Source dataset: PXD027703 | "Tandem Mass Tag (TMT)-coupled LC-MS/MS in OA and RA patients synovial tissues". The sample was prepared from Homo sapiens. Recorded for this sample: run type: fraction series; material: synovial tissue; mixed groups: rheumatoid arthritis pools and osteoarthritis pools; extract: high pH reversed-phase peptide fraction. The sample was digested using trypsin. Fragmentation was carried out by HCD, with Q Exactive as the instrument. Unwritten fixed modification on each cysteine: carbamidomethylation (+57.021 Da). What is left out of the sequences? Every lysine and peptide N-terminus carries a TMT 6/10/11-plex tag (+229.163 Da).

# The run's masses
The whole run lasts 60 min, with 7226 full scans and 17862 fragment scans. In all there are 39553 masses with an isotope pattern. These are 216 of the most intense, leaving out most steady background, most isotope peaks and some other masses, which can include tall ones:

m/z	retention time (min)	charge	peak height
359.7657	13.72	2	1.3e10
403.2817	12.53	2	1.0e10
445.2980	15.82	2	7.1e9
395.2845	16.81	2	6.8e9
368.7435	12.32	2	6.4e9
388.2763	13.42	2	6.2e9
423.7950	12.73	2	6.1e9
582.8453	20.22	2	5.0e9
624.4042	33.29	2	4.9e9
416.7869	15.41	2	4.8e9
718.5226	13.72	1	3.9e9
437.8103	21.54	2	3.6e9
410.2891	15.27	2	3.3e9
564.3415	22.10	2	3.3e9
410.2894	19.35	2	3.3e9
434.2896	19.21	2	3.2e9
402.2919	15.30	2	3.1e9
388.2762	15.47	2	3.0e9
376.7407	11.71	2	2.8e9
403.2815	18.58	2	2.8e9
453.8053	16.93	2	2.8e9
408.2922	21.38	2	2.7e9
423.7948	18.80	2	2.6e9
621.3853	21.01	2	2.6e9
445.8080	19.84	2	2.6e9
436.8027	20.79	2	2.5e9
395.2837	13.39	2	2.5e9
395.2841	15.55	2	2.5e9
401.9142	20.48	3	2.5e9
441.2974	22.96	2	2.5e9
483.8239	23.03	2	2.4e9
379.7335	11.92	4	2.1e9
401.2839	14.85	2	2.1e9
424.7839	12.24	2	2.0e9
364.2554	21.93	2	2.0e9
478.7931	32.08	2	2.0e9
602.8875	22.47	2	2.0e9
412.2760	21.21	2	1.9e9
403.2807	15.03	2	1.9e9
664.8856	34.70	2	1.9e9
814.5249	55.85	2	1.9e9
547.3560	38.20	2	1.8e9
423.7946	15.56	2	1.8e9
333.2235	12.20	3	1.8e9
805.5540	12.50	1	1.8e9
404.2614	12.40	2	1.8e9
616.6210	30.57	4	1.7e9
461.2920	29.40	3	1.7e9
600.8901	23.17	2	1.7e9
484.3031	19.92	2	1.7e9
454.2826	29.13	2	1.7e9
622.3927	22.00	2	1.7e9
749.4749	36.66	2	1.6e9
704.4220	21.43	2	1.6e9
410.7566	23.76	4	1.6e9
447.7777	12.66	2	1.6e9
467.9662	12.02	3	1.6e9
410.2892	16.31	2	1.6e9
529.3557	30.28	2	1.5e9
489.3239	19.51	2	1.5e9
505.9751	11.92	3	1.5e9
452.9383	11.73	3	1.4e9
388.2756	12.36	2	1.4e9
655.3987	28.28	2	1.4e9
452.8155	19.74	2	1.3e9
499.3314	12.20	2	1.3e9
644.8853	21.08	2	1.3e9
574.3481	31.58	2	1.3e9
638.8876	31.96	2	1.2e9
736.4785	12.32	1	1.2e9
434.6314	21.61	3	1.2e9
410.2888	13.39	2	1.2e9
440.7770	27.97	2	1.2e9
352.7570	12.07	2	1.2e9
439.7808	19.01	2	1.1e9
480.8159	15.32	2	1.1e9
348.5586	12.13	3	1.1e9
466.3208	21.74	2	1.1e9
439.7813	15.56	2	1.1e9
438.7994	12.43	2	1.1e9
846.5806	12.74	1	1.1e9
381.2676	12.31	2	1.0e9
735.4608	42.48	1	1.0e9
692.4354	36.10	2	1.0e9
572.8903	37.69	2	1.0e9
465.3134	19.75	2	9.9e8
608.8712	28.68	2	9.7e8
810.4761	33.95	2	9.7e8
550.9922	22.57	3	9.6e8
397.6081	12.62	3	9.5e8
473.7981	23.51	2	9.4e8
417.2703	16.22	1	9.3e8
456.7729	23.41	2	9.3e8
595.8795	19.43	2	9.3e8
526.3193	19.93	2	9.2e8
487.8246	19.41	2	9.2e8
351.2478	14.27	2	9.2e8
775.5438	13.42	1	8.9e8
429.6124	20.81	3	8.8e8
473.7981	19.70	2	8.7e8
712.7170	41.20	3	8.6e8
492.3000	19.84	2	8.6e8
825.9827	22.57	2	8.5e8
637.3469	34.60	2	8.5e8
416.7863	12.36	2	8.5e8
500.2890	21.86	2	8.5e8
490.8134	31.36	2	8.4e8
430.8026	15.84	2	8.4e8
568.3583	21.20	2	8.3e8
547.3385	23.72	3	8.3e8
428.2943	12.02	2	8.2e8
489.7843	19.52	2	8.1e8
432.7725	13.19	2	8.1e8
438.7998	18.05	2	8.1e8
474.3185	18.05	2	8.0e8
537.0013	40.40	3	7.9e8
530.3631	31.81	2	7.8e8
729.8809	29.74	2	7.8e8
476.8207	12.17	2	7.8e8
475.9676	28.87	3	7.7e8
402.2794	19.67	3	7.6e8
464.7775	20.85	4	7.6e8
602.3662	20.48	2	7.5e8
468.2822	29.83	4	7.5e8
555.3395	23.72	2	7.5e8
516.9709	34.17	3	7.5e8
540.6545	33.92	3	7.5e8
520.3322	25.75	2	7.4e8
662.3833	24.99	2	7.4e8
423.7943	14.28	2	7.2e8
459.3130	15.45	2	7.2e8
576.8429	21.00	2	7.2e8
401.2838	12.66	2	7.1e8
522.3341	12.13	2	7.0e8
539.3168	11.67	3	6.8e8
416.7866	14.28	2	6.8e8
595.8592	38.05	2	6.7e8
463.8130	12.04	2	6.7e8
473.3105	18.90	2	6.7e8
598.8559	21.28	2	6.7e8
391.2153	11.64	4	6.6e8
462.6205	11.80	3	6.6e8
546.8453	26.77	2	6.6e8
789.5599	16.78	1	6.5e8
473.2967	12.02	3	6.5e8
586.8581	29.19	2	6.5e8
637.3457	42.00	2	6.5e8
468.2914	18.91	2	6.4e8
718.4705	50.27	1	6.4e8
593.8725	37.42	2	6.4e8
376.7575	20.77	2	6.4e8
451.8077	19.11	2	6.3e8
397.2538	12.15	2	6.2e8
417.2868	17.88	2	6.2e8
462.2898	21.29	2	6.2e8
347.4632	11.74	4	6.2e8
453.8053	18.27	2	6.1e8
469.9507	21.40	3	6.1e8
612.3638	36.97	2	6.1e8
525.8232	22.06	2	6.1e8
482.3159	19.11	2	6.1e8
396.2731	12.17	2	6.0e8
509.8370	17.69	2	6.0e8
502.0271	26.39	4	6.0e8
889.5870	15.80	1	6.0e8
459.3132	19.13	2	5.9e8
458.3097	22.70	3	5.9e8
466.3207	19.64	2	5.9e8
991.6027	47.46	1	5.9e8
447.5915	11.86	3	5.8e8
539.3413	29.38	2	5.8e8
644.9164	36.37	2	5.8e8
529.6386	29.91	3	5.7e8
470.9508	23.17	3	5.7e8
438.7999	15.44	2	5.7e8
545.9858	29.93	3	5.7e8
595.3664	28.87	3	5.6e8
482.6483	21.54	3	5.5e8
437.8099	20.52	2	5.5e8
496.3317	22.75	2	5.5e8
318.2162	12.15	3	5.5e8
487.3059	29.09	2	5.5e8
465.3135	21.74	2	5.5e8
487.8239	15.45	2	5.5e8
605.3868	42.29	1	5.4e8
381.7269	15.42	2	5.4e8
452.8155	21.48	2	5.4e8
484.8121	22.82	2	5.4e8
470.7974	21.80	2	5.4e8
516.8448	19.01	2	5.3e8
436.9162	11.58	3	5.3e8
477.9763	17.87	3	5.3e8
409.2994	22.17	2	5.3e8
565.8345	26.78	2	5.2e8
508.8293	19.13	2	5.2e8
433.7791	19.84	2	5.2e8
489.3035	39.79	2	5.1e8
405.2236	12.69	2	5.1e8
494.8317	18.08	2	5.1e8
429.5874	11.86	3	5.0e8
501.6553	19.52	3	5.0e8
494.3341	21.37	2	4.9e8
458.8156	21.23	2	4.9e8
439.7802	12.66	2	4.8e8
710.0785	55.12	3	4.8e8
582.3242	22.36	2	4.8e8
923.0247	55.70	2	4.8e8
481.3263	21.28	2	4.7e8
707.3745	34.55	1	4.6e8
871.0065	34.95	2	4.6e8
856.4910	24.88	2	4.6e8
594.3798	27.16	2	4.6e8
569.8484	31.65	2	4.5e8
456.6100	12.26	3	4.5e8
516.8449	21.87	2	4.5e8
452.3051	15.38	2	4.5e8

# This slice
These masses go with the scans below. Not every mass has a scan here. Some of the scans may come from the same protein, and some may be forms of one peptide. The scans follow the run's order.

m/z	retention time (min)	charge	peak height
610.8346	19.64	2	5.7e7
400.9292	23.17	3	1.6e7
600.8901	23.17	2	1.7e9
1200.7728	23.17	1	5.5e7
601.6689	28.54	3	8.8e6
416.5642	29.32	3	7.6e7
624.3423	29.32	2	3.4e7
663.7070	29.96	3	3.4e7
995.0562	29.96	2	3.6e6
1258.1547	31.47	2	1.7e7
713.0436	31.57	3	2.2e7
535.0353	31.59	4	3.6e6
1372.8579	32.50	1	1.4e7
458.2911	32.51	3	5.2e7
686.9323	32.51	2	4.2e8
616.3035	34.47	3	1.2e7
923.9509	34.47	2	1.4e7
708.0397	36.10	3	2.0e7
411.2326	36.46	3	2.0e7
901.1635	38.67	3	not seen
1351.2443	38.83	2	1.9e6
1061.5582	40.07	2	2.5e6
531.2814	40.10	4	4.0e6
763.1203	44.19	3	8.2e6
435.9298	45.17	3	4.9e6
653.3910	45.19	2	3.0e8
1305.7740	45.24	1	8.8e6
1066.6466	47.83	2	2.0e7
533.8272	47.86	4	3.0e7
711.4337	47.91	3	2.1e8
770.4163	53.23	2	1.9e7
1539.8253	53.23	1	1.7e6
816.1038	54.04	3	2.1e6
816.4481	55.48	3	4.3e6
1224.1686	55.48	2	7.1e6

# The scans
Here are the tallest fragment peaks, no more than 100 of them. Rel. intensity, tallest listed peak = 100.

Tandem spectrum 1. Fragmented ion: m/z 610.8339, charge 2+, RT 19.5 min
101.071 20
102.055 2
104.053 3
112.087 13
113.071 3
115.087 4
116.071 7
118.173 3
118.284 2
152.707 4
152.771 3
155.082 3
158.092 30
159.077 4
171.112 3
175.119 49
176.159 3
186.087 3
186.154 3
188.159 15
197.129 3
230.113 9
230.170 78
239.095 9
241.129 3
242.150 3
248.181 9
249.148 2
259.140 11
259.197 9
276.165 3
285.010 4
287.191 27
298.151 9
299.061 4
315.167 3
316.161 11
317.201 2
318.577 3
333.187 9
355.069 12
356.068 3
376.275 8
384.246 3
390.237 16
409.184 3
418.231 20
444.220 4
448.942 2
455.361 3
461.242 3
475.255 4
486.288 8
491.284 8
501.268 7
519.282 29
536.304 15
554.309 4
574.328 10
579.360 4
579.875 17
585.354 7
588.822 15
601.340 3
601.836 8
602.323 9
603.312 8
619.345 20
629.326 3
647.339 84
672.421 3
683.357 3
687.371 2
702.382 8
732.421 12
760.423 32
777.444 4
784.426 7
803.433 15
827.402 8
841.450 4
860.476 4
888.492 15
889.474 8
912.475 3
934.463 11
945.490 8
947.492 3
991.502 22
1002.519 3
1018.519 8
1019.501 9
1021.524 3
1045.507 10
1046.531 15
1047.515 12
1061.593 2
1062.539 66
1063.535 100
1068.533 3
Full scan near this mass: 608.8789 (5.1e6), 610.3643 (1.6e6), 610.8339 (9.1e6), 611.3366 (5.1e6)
Identified fragments: imm(Q) 101.07, imm(M) 104.05, imm(R-NH3) 112.09, y1-NH3 158.09, internal-GT 159.08, y1 175.12, internal-QG 186.09, internal-TQ 230.11, tag ion 230.17, internal-QL 242.15, y2-NH3 259.14, a1 259.20, y2 276.17, b1 287.19, y3-NH3 316.16, y3 333.19, a2 390.24, b2 418.23, y4-NH3 444.22, y4 461.24, a3 491.28, b3-H2O 501.27, b3 519.28, y5 574.33, parent-H2O++ 601.84, parent-NH3++ 602.32, a4 619.35, b4-H2O 629.33, b4 647.34, y6 702.38, a5 732.42, b5 760.42, y7 803.43, b6 888.49, y8 934.46, b7 945.49, b8 1046.53
Candidate: GMTQLQGTR 0.99
Protein: Collagen alpha-3(VI) chain (COL6A3, P12111)

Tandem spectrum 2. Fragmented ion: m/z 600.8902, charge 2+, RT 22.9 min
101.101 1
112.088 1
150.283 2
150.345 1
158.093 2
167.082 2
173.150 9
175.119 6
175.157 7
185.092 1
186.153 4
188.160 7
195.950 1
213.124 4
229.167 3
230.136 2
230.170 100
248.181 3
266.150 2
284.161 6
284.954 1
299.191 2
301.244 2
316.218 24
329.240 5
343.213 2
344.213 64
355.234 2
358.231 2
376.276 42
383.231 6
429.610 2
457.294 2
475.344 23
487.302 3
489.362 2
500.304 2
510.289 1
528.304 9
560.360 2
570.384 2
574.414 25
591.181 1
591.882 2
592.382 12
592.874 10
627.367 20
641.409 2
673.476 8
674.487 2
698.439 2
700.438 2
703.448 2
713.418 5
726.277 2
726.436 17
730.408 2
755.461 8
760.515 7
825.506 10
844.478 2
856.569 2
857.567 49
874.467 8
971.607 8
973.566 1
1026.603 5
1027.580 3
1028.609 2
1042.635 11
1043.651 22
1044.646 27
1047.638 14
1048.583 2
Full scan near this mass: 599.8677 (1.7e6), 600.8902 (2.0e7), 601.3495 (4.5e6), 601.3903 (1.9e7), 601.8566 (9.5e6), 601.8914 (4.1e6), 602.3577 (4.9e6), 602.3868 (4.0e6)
Identified fragments: internal-PS-H2O 167.08, internal-PS 185.09, tag ion 230.17, internal-PSV-H2O 266.15, internal-PSV 284.16, a1 316.22, b1 344.21, y1 376.28, internal-PSVV 383.23, y2 475.34, a3 500.30, b3-H2O 510.29, b3 528.30, y3 574.41, parent-H2O++ 591.88, parent-NH3++ 592.38, b4 627.37, y4 673.48, a5 698.44, b5 726.44, y5 760.52, b6 825.51, y6 857.57
Candidate: NPSVVVK 0.99
Protein: Collagen alpha-3(VI) chain (COL6A3, P12111)

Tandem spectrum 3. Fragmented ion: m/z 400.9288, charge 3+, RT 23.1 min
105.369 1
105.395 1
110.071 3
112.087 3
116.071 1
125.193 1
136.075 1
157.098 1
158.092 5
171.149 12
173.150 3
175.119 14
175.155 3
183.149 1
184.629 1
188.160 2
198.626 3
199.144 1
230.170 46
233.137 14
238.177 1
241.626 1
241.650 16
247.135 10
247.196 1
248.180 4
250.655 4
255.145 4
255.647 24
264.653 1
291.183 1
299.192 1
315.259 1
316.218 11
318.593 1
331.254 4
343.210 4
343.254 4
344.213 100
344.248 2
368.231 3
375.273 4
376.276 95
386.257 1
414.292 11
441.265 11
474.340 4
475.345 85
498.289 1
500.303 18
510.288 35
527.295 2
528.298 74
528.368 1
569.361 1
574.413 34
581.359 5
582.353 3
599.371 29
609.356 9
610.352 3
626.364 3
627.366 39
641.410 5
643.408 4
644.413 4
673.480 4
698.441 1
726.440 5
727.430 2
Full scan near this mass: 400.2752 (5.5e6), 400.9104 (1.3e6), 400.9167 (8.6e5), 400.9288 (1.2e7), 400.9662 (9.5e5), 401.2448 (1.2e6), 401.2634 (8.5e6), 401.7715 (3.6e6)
Same neutral mass as scan 2, in a different charge state and at about the same time. The peaks in common include that scan's b1, b3, b4, b5, y1, y2, y3 and y4.
Identified fragments: internal-VV-CO 171.15, internal-VV 199.14, tag ion 230.17, y2++ 238.18, a1 316.22, b1 344.21, y1 376.28, b2 441.27, y2 475.35, a3 500.30, b3-H2O 510.29, b3 528.30, y3 574.41, a4 599.37, b4-H2O 609.36, b4 627.37, y4 673.48, a5 698.44, b5 726.44
Candidate: NPSVVVK 0.99
Protein: Collagen alpha-3(VI) chain (COL6A3, P12111)

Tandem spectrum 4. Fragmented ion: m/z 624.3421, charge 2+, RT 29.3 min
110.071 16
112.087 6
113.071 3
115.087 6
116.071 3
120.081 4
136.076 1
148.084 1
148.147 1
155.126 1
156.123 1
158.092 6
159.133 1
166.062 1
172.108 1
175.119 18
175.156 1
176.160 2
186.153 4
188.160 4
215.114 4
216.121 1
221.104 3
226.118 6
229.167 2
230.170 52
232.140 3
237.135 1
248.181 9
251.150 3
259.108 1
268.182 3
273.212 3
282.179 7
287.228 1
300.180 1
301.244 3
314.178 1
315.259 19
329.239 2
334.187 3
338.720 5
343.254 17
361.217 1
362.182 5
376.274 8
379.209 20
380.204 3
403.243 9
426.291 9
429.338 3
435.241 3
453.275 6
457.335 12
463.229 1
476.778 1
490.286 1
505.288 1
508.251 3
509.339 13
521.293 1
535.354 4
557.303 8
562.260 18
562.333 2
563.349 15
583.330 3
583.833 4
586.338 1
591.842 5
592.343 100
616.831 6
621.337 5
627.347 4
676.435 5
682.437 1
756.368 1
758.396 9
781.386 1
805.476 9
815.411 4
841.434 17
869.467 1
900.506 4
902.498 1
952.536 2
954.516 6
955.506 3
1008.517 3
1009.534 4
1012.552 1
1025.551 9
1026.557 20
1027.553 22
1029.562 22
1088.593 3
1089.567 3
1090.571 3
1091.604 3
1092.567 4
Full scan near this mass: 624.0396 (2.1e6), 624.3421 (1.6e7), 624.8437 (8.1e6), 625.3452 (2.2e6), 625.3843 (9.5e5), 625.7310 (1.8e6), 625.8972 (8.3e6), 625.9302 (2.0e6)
Identified fragments: imm(H) 110.07, imm(R-NH3) 112.09, imm(F) 120.08, y1-NH3 158.09, y1 175.12, y2-NH3 215.11, tag ion 230.17, y2 232.14, a1 315.26, b1 343.25, y3-NH3 362.18, y3 379.21, b2-CH4SO 426.29, b5++ 435.24, b2 490.29, y4 508.25, b3-CH4SO 563.35, parent-CH4SO++ 592.34, y5 621.34, b3 627.35, b4-CH4SO 676.44, y6 758.40, b5-CH4SO 805.48, y7-CH4SO 841.43, b5 869.47
Candidate: LM[+15.9949]HLEFGR 0.99
Protein: Collagen alpha-3(VI) chain (COL6A3, P12111)

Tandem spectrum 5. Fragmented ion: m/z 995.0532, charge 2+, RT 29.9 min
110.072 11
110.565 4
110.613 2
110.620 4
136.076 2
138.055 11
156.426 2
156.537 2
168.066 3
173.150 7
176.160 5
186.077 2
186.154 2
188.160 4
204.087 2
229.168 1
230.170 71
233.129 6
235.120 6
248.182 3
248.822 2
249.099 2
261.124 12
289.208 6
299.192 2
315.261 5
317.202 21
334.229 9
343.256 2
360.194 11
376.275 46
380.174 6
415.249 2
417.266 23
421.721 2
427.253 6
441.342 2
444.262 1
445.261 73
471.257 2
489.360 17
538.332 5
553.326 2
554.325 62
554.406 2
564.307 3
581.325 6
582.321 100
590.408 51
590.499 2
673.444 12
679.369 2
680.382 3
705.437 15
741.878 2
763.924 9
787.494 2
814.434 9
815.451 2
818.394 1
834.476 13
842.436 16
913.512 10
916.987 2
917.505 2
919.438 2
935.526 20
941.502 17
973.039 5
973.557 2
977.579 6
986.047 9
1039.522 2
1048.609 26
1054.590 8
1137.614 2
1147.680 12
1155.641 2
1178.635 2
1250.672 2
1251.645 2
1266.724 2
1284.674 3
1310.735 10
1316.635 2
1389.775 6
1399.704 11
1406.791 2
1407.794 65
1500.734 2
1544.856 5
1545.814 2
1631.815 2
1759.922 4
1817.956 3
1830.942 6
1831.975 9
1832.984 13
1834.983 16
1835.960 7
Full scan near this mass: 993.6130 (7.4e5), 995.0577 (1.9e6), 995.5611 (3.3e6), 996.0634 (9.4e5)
Identified fragments: imm(H) 110.07, imm(Y) 136.08, tag ion 230.17, internal-PY-CO 233.13, internal-HP 235.12, internal-PY 261.12, a1 289.21, b1 317.20, internal-PYV 360.19, y1 376.28, a2 417.27, b2-H2O 427.25, b2 445.26, b6++ 471.26, y2 489.36, a3 554.33, b3-H2O 564.31, b3 582.32, y3 590.41, b4 679.37, y4 705.44, b11-H2O++ 741.88, y11-H2O++ 763.92, y5 834.48, b5 842.44, a6 913.51, y6 935.53, b6 941.50, parent-H2O++ 986.05, y7 1048.61, b7 1054.59, y8 1147.68, b8 1155.64, b9 1284.67, y9 1310.74, y10-H2O 1389.78, b10 1399.70, y10 1407.79, y11 1544.86
Candidate: SQHPYVLTEDTLK 0.99
Protein: Collagen alpha-3(VI) chain (COL6A3, P12111)

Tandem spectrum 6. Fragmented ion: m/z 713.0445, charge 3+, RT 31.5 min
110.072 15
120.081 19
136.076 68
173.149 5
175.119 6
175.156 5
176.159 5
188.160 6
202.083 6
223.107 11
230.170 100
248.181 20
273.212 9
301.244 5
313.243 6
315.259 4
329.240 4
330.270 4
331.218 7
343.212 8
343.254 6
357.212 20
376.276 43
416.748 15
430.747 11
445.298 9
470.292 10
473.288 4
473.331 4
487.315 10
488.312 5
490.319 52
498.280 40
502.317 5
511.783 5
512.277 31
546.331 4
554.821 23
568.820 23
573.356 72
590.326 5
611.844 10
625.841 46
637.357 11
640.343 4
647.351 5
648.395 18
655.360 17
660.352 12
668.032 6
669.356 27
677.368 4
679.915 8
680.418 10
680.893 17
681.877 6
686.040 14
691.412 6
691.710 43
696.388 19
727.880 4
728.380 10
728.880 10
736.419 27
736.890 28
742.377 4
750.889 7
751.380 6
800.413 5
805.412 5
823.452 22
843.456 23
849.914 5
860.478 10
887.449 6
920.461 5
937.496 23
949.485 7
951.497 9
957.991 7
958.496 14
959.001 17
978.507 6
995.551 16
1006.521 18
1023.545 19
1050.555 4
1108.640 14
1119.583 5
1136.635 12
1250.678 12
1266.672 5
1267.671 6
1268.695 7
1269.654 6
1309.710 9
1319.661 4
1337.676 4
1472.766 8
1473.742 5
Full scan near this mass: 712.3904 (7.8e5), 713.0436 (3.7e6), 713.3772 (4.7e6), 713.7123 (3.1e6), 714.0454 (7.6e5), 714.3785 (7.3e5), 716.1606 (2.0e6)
Identified fragments: imm(F) 120.08, imm(Y) 136.08, tag ion 230.17, b1 331.22, b4++ 357.21, y1 376.28, b5++ 430.75, b2-NH3 470.29, y2-NH3 473.29, b2 487.32, y2 490.32, b6++ 512.28, b7++ 568.82, y3-CH4SO 573.36, b8++ 625.84, y3 637.36, b9-H2O++ 660.35, b9++ 669.36, parent-CH4SO+++ 691.71, b4-NH3 696.39, y4-CH4SO 736.42, b10-NH3++ 742.38, b10++ 750.89, y4 800.41, y5-CH4SO 823.45, b5-NH3 843.46, b5 860.48, y5 887.45, y6-CH4SO 937.50, a6 995.55, b6-NH3 1006.52, b6 1023.55, a7 1108.64, b7 1136.64, b8 1250.68
Candidate: TRPEFYLNSYM[+15.9949]NK 0.99
Protein: Collagen alpha-3(VI) chain (COL6A3, P12111)

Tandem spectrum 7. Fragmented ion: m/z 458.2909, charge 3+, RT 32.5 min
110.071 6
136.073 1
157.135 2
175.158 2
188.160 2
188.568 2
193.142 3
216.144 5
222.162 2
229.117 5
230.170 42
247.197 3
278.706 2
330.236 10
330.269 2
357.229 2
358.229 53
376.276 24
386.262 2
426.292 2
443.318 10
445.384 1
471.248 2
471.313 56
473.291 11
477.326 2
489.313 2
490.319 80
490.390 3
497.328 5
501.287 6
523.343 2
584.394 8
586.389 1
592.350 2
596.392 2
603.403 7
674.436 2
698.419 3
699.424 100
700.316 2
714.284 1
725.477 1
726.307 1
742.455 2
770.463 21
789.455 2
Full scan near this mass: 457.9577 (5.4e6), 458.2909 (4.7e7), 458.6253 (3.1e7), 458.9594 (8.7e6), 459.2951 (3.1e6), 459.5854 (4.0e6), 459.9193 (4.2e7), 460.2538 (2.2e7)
Identified fragments: internal-ID 229.12, tag ion 230.17, a1 330.24, b1 358.23, y1 376.28, a2 443.32, b2 471.31, y2-NH3 473.29, y2 490.32, b3 584.39, y3 603.40, y4 674.44, b4 699.42, b5 770.46
Candidate: QIIDAINK 0.99
Protein: Collagen alpha-3(VI) chain (COL6A3, P12111)

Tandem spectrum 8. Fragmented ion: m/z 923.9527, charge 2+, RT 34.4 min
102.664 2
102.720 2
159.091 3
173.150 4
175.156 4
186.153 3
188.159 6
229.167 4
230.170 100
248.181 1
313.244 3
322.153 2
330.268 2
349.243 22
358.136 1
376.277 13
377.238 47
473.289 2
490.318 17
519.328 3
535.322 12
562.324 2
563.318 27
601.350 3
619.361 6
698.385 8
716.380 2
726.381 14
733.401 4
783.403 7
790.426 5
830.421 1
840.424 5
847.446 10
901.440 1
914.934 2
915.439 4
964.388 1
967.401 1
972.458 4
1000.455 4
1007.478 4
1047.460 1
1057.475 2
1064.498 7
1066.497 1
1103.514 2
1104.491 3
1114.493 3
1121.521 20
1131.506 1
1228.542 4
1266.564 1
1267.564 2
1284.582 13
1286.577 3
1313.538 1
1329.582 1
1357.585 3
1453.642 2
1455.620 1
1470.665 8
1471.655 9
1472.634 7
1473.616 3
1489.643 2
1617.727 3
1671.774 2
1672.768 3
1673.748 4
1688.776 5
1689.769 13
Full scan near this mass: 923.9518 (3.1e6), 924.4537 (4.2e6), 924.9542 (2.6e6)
Identified fragments: imm(W) 159.09, tag ion 230.17, a1 349.24, internal-NEN 358.14, y1 376.28, b1 377.24, y2-NH3 473.29, y2 490.32, a2 535.32, b2 563.32, y3-H2O 601.35, y3 619.36, a3 698.39, y4-NH3 716.38, b3 726.38, y4 733.40, b4 783.40, y5 790.43, y6-NH3 830.42, b5 840.42, y6 847.45, parent-NH3++ 915.44, a6 972.46, b6 1000.46, y7 1007.48, b7 1057.48, y8 1064.50, y9-H2O 1103.51, y9-NH3 1104.49, b8 1114.49, y9 1121.52, b9 1228.54, y10-H2O 1266.56, y10-NH3 1267.56, y10 1284.58, a10 1329.58, b10 1357.59, y11 1470.67
Candidate: FWYGGCGGNENK 0.99
Protein: Collagen alpha-3(VI) chain (COL6A3, P12111)

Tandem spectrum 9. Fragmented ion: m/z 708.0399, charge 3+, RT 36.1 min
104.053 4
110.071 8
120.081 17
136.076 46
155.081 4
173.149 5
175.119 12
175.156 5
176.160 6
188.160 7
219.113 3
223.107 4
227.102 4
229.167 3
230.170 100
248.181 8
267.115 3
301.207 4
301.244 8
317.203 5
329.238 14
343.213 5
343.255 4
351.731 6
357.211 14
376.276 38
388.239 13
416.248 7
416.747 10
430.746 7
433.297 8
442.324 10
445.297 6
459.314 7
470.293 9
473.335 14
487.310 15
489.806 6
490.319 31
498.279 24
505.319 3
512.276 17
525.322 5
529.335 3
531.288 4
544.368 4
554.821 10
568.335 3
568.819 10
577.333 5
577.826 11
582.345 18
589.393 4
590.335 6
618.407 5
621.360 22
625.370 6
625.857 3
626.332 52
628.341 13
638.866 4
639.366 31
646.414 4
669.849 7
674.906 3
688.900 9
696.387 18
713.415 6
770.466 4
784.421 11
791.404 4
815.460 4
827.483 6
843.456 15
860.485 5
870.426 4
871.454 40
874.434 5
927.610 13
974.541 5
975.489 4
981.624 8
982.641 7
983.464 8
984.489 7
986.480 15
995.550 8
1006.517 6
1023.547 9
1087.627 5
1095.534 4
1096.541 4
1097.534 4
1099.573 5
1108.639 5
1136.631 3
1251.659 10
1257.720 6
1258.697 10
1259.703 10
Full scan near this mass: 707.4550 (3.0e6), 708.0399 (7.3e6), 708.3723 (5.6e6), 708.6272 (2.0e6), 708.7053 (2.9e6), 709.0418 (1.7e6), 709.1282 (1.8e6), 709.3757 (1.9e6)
Relative to scan 6, this peptide measures about 15.01 Da lighter. The peaks in common include scan 6's b5, b5++, b6, b6++, b7, b7++, y1 and y2.
Identified fragments: imm(M) 104.05, imm(F) 120.08, imm(Y) 136.08, internal-PE 227.10, tag ion 230.17, b4++ 357.21, y1 376.28, b5++ 430.75, b2-NH3 470.29, y2 490.32, b6++ 512.28, b7++ 568.82, y3 621.36, b8++ 626.33, b9++ 669.85, b4-NH3 696.39, b4 713.42, y4 784.42, b5-NH3 843.46, b5 860.49, y5 871.45, y6 986.48, a6 995.55, b6-NH3 1006.52, b6 1023.55, y7 1099.57, a7 1108.64, b7 1136.63, b8 1251.66
Candidate: TRPEFYLN[+0.9840]SYMNK 0.99
Protein: Collagen alpha-3(VI) chain (COL6A3, P12111)

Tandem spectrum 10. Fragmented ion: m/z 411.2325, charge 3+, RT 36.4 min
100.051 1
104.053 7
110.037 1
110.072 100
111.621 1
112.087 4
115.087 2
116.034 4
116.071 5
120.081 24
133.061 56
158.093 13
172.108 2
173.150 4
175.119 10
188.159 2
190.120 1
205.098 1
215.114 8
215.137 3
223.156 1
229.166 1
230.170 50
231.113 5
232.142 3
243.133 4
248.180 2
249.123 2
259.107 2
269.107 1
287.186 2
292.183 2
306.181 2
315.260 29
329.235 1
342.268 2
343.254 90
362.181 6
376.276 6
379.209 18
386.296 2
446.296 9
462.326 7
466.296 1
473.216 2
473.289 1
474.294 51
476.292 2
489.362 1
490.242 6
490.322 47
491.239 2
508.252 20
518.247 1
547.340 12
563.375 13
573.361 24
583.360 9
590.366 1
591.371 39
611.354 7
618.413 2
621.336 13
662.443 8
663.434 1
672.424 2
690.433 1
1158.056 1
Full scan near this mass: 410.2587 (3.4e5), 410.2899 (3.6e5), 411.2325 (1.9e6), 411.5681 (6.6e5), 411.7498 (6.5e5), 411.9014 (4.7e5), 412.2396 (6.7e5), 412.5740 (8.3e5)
Compared with scan 4, the neutral mass is about 15.99 Da lighter. The peaks in common include that scan's b1, y1, y2, y3, y4 and y5. Shifted by that mass: scan 4's b2 to 474.29, b3 to 611.35.
Identified fragments: imm(M) 104.05, imm(H) 110.07, imm(R-NH3) 112.09, imm(F) 120.08, y1-NH3 158.09, y1 175.12, internal-FG 205.10, y2-NH3 215.11, tag ion 230.17, y2 232.14, internal-LE 243.13, internal-MH 269.11, b3++ 306.18, a1 315.26, b1 343.25, y3-NH3 362.18, y3 379.21, a2 446.30, b2 474.29, y4-H2O 490.24, y4 508.25, a3 583.36, b3 611.35, y5 621.34
Candidate: LMHLEFGR 0.99
Protein: Collagen alpha-3(VI) chain (COL6A3, P12111)

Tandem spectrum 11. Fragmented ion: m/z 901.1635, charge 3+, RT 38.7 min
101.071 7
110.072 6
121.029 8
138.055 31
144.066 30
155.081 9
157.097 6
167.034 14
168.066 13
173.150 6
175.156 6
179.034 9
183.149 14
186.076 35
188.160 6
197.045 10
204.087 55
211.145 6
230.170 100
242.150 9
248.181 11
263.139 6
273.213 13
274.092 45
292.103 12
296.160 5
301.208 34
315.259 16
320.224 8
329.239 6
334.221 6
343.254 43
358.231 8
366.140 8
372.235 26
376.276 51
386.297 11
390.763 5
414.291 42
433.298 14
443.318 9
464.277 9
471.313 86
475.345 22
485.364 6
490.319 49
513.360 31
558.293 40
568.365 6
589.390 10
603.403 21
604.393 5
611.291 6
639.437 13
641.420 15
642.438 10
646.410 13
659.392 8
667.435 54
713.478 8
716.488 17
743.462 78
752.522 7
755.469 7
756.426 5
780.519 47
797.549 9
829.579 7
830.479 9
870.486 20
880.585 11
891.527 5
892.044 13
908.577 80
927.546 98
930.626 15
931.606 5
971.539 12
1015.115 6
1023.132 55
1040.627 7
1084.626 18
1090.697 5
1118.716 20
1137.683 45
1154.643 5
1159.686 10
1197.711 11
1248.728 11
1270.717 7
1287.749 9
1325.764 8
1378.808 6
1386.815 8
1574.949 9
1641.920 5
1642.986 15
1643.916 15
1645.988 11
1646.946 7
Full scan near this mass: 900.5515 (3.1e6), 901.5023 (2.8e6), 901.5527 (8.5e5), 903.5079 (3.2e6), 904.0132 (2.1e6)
Identified fragments: imm(Q) 101.07, HexNAc fragment 138.06, HexNAc fragment 144.07, internal-PG 155.08, internal-GV 157.10, HexNAc-2H2O 168.07, internal-PL-CO 183.15, HexNAc-H2O 186.08, HexNAc 204.09, internal-PL 211.15, tag ion 230.17, internal-LQ 242.15, NeuAc-H2O 274.09, NeuAc 292.10, a1 315.26, b1 343.25, HexHexNAc 366.14, y6++ 372.24, y1 376.28, y2 433.30, a2 443.32, y8++ 464.28, b2 471.31, y3 490.32, b3 568.37, y4 589.39, a4 639.44, y5 646.41, b4 667.44, y6 743.46, a5 752.52, b5 780.52, a6 880.59, b6 908.58, y8 927.55, Y0++ 1023.13, y9 1040.63, b8 1118.72, y10 1137.68, y14 1574.95
Candidate: LQPVLQPLPS[+656.2276]PGVGGK 0.90
Protein: Collagen alpha-3(VI) chain (COL6A3, P12111)

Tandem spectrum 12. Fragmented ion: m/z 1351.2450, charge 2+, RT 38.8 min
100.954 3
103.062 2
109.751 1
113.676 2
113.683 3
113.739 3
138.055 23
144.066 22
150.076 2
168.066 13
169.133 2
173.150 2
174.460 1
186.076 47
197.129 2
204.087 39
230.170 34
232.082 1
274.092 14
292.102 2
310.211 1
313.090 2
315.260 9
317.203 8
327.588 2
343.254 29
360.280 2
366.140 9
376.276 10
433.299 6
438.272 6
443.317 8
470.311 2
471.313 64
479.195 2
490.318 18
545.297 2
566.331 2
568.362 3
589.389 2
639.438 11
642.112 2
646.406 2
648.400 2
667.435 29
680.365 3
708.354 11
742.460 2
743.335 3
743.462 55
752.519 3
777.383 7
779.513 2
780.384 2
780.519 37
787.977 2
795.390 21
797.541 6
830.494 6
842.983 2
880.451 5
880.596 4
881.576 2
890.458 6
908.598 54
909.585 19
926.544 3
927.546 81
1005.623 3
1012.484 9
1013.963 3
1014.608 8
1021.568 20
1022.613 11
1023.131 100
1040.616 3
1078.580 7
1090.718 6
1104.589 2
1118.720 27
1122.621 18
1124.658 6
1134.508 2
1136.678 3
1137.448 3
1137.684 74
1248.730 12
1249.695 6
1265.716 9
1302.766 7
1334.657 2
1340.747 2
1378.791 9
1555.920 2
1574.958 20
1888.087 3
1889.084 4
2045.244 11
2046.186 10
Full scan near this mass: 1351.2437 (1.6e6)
Identified fragments: HexNAc fragment 138.06, HexNAc fragment 144.07, HexNAc-2H2O 168.07, internal-PV-CO 169.13, HexNAc-H2O 186.08, internal-PV 197.13, HexNAc 204.09, tag ion 230.17, NeuAc-H2O 274.09, NeuAc 292.10, internal-PVL 310.21, a1 315.26, b1 343.25, HexHexNAc 366.14, y1 376.28, y2 433.30, internal-QPVL 438.27, a2 443.32, b2 471.31, y3 490.32, b3 568.36, y4 589.39, a4 639.44, y5 646.41, b4 667.44, y6 743.46, a5 752.52, b5 780.52, y14++ 787.98, y7 830.49, y8 927.55, b7 1005.62, y9-H2O 1022.61, Y0++ 1023.13, a8 1090.72, b8 1118.72, Y1++ 1124.66, y10 1137.68, y14 1574.96, Y0 2045.24
Candidate: LQPVLQPLPS[+656.2276]PGVGGK 0.90
Protein: Collagen alpha-3(VI) chain (COL6A3, P12111)

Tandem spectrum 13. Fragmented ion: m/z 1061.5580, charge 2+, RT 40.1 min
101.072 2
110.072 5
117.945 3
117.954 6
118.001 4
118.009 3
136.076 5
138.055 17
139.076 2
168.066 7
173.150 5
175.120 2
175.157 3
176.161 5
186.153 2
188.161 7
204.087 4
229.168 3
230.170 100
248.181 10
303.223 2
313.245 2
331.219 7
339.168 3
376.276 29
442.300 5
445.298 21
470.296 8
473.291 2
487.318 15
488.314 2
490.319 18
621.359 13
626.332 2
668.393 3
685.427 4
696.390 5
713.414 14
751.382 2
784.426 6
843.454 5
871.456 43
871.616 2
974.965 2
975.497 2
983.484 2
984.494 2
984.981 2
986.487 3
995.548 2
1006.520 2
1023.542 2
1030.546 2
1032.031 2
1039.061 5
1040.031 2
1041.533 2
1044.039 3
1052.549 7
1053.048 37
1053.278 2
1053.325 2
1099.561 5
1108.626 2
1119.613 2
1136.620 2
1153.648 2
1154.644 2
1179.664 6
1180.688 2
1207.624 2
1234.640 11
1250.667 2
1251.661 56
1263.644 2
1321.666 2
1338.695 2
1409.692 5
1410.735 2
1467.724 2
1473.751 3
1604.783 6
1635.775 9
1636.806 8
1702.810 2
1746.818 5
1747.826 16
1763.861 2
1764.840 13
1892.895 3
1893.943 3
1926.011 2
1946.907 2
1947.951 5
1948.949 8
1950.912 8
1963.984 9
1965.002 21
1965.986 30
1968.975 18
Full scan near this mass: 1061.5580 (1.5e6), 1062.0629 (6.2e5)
Same neutral mass as scan 9, at another charge, but 4 min later. The peaks in common include that scan's b8++, y1, y2, y3, y4, y5, y6 and y7.
Identified fragments: imm(Y) 136.08, tag ion 230.17, a1 303.22, b1 331.22, y1 376.28, b2-NH3 470.30, y2-NH3 473.29, b2 487.32, y2 490.32, y3 621.36, b8++ 626.33, b4-NH3 696.39, b4 713.41, b10++ 751.38, y4 784.43, b5-NH3 843.45, y5 871.46, y6 986.49, a6 995.55, b6-NH3 1006.52, b6 1023.54, parent-H2O++ 1052.55, parent-NH3++ 1053.05, y7 1099.56, b7-NH3 1119.61, b7 1136.62, b8-NH3 1234.64, b8 1251.66, b9-NH3 1321.67, b9 1338.70, y9 1409.69, y11 1635.78, b12 1746.82
Candidate: TRPEFYLN[+0.9840]SYMNK 0.99
Protein: Collagen alpha-3(VI) chain (COL6A3, P12111)

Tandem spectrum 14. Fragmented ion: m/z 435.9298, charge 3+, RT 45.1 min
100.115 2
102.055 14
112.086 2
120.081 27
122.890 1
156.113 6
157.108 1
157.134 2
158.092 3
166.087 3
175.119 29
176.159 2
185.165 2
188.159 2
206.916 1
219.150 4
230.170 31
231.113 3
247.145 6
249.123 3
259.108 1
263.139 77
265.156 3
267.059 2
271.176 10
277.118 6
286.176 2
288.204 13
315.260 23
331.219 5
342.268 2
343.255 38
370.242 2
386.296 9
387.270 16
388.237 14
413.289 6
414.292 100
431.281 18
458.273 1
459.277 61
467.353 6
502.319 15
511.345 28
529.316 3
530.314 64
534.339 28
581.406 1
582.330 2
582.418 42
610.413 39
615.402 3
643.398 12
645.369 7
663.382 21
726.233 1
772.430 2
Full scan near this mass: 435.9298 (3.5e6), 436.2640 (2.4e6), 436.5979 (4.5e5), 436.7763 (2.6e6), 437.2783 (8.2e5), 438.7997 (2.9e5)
Identified fragments: imm(E) 102.06, imm(R-NH3) 112.09, imm(F) 120.08, y1-H2O 157.11, y1-NH3 158.09, y1 175.12, internal-FV-CO 219.15, tag ion 230.17, internal-FV 247.15, internal-EF-CO 249.12, internal-EF-H2O 259.11, y2-NH3 271.18, internal-EF 277.12, y2 288.20, b1 331.22, y3-NH3 370.24, y3 387.27, b2 388.24, a3 431.28, b3 459.28, a4 502.32, b4 530.31, y4 534.34, a5 615.40, b5 643.40, y5-H2O 645.37, y5 663.38
Candidate: TGAALEFVLR 0.99
Protein: Collagen alpha-3(VI) chain (COL6A3, P12111)

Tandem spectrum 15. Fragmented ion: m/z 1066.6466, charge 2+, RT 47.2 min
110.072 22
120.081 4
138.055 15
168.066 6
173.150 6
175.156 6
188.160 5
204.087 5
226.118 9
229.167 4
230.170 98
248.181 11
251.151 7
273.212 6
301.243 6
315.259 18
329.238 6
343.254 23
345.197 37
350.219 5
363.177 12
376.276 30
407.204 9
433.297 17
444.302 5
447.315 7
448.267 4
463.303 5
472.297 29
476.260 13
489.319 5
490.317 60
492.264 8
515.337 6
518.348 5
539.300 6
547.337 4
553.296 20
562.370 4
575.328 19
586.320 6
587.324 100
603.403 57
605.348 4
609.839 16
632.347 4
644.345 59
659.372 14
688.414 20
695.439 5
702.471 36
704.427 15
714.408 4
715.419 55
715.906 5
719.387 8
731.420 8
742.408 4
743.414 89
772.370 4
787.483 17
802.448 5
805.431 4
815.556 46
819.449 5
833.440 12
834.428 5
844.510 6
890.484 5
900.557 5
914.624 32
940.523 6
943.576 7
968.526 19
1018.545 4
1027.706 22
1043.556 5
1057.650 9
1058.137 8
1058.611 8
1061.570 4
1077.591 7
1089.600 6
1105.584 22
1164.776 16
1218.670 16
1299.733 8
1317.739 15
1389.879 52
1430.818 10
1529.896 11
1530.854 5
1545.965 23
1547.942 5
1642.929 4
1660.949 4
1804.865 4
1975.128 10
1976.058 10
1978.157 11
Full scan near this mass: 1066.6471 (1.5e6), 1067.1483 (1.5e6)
Identified fragments: imm(H) 110.07, internal-PQ 226.12, tag ion 230.17, internal-HL 251.15, a1 315.26, b1 343.25, internal-HLV 350.22, internal-PQH 363.18, y1 376.28, y2 433.30, a2 444.30, internal-HLVL 463.30, b2 472.30, internal-PQHL 476.26, y3 490.32, b8++ 553.30, internal-PQHLV 575.33, b3 587.32, y4 603.40, b9++ 609.84, b4 644.35, b10++ 659.37, internal-PQHLVL 688.41, y11++ 695.44, y5 702.47, a5 715.42, b5 743.41, y6 815.56, y7 914.62, b7 968.53, y8 1027.71, parent-H2O++ 1057.65, parent-NH3++ 1058.14, a8 1077.59, b8 1105.58, y9 1164.78, b9 1218.67, b10-H2O 1299.73, b10 1317.74, y11 1389.88, b11 1430.82, b12 1529.90, y13 1545.97
Candidate: IEDGVPQHLVLVLGGK 0.99
Protein: Collagen alpha-3(VI) chain (COL6A3, P12111)

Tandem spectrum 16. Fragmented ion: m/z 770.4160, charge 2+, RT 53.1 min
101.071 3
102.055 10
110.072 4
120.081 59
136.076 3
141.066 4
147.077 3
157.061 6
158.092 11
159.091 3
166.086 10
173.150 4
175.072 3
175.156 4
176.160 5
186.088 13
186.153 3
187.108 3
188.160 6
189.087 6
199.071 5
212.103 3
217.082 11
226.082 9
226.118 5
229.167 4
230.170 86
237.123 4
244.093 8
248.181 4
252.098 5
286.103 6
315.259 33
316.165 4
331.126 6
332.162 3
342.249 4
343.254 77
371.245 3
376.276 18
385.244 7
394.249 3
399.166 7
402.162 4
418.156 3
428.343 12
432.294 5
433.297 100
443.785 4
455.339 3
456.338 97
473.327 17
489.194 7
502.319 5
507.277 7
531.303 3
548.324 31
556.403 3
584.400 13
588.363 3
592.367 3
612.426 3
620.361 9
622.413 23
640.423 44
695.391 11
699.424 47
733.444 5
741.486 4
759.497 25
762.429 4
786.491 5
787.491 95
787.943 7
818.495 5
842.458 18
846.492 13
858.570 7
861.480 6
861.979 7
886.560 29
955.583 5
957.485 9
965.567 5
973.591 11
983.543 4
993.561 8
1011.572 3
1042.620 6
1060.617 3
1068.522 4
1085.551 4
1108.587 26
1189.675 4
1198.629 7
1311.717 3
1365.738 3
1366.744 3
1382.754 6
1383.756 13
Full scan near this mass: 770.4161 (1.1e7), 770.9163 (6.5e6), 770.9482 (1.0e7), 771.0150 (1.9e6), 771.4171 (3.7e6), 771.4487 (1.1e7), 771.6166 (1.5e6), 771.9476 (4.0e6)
Identified fragments: imm(E) 102.06, imm(F) 120.08, y1 166.09, tag ion 230.17, y2 237.12, a1 315.26, internal-SEN 331.13, internal-PSF 332.16, b1 343.25, internal-SENA 402.16, internal-SSEN 418.16, a2 428.34, b2 456.34, a4 612.43, b4-H2O 622.41, b4 640.42, a5 759.50, b5 787.49, a6 858.57, b6 886.56, b7-H2O 955.58, b7 973.59, b8-H2O 1042.62, b8 1060.62, b9 1189.68
Candidate: LLPSFVSSENAF 0.99
Protein: Collagen alpha-3(VI) chain (COL6A3, P12111)

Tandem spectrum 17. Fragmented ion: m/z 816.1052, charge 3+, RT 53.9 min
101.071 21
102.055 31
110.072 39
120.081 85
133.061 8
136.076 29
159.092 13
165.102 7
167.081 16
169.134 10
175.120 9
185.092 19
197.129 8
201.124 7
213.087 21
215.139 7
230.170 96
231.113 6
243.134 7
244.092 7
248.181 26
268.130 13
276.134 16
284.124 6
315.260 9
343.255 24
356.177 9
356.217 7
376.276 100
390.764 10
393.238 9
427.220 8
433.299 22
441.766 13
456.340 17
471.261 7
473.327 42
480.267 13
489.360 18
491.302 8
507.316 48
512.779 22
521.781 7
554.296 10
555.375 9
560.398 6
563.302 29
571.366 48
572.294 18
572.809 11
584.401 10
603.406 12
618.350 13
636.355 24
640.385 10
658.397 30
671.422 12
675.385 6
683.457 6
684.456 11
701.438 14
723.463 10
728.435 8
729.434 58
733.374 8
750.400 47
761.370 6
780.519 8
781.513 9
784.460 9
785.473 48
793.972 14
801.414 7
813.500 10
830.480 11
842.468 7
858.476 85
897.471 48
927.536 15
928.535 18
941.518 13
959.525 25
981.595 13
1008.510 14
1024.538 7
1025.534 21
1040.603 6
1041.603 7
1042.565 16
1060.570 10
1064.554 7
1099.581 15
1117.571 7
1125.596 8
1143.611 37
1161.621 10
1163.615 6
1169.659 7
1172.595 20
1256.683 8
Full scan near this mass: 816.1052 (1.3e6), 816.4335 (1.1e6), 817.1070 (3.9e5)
Identified fragments: imm(Q) 101.07, imm(E) 102.06, imm(F) 120.08, internal-TL-H2O 197.13, internal-TL 215.14, tag ion 230.17, internal-NE 244.09, internal-FQ 276.13, a1 315.26, b1 343.26, y1 376.28, b2 456.34, y2 507.32, b3 571.37, y3-H2O 618.35, y3 636.36, b4-H2O 640.39, b4 658.40, a5 701.44, b5 729.43, y4-NH3 733.37, y4 750.40, a6 830.48, b6 858.48, y5 897.47, b7-H2O 941.52, b7 959.53, y6-NH3 1008.51, y6 1025.53, b8-H2O 1042.57, b8 1060.57, b9-H2O 1143.61, b9 1161.62, y7 1172.60, b10-H2O 1256.68
Candidate: ILDSAETTTLFQFNEMK 0.99
Protein: Collagen alpha-3(VI) chain (COL6A3, P12111)

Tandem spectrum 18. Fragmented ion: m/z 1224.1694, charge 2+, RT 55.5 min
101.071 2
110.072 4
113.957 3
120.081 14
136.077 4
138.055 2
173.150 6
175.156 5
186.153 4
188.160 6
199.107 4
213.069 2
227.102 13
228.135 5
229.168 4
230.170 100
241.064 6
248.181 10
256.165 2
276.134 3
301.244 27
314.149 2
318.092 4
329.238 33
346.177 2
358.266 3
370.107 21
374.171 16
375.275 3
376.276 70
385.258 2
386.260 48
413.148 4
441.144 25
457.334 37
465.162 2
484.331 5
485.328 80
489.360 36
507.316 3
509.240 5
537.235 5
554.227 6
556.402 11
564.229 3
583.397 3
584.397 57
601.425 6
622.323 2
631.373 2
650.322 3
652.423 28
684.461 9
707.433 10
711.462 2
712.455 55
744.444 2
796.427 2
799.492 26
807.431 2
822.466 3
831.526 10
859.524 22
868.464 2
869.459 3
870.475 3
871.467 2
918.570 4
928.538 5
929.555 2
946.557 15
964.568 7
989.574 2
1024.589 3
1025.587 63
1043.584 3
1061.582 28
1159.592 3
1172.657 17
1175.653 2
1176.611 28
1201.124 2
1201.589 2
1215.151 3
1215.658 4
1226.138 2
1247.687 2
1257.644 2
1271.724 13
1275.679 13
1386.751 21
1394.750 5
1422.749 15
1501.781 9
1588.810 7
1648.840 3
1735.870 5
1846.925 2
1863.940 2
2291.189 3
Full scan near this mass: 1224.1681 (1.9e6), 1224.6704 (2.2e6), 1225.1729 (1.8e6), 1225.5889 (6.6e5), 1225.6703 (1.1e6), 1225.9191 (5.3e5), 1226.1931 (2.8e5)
Identified fragments: imm(Q) 101.07, imm(F) 120.08, imm(Y) 136.08, internal-PE-CO 199.11, internal-PE 227.10, internal-VQ 228.14, tag ion 230.17, internal-GVV 256.17, internal-QF 276.13, a1 301.24, internal-SN[+0.9840]D 318.09, b1 329.24, a2 358.27, internal-FPE 374.17, y1 376.28, b2 386.26, a3 457.33, internal-FSN[+0.9840]D 465.16, b3 485.33, y2 489.36, internal-PEFY 537.24, a4 556.40, b4 584.40, internal-PEFYL 650.32, y3 652.42, a5 684.46, b5 712.46, y4 799.49, a6 831.53, b6 859.52, y5 928.54, b7 946.56, y6 1025.59, b8 1061.58, b9-NH3 1159.59, y7 1172.66, b9 1176.61, parent-H2O++ 1215.15, parent-NH3++ 1215.66, a10 1247.69, y8 1271.72, b10 1275.68, y9 1386.75, a11 1394.75, b11 1422.75, y10 1501.78, y11 1588.81, b13 1648.84, y12 1735.87, y13-NH3 1846.93, y13 1863.94
Candidate: VGVVQFSN[+0.9840]DVFPEFYLK 0.99
Protein: Collagen alpha-3(VI) chain (COL6A3, P12111)

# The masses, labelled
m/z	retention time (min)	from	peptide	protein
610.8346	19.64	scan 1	GMTQLQGTR	COL6A3
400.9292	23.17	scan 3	NPSVVVK	COL6A3
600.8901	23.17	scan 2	NPSVVVK	COL6A3
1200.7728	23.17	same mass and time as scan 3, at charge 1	NPSVVVK	COL6A3
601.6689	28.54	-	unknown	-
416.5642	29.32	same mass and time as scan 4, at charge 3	LM[+15.9949]HLEFGR	COL6A3
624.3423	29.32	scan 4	LM[+15.9949]HLEFGR	COL6A3
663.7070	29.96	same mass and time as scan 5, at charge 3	SQHPYVLTEDTLK	COL6A3
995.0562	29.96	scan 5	SQHPYVLTEDTLK	COL6A3
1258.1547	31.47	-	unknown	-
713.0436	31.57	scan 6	TRPEFYLNSYM[+15.9949]NK	COL6A3
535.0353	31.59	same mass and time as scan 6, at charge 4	TRPEFYLNSYM[+15.9949]NK	COL6A3
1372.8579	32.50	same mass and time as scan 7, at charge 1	QIIDAINK	COL6A3
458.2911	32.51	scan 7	QIIDAINK	COL6A3
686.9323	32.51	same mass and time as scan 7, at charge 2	QIIDAINK	COL6A3
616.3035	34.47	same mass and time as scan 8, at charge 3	FWYGGCGGNENK	COL6A3
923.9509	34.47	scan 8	FWYGGCGGNENK	COL6A3
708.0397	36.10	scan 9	TRPEFYLN[+0.9840]SYMNK	COL6A3
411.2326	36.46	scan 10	LMHLEFGR	COL6A3
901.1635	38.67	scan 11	LQPVLQPLPS[+656.2276]PGVGGK	COL6A3
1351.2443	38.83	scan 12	LQPVLQPLPS[+656.2276]PGVGGK	COL6A3
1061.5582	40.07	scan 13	TRPEFYLN[+0.9840]SYMNK	COL6A3
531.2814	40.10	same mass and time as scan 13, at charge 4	TRPEFYLN[+0.9840]SYMNK	COL6A3
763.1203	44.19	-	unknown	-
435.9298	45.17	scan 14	TGAALEFVLR	COL6A3
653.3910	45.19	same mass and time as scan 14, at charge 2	TGAALEFVLR	COL6A3
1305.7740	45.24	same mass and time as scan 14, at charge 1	TGAALEFVLR	COL6A3
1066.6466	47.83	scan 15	IEDGVPQHLVLVLGGK	COL6A3
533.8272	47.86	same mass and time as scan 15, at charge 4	IEDGVPQHLVLVLGGK	COL6A3
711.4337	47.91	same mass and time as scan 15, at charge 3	IEDGVPQHLVLVLGGK	COL6A3
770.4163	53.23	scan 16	LLPSFVSSENAF	COL6A3
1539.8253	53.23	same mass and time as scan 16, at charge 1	LLPSFVSSENAF	COL6A3
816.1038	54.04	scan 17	ILDSAETTTLFQFNEMK	COL6A3
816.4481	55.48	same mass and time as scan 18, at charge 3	VGVVQFSN[+0.9840]DVFPEFYLK	COL6A3
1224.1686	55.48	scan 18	VGVVQFSN[+0.9840]DVFPEFYLK	COL6A3

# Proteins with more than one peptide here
- Scans 1, 2, 3, 4, 5, 6, 7, 8, 9, 10, 11, 12, 13, 14, 15, 16, 17 and 18: 13 peptides of Collagen alpha-3(VI) chain (COL6A3, P12111). These scans cover residues 1076-1088, 1108-1117, 1150-1156, 1216-1231, 1475-1491, 1536-1551, 1701-1708, 1919-1931, 1991-1998, 2623-2639, 2705-2713, 2815-2826 and 3140-3151 of its 3177 residues.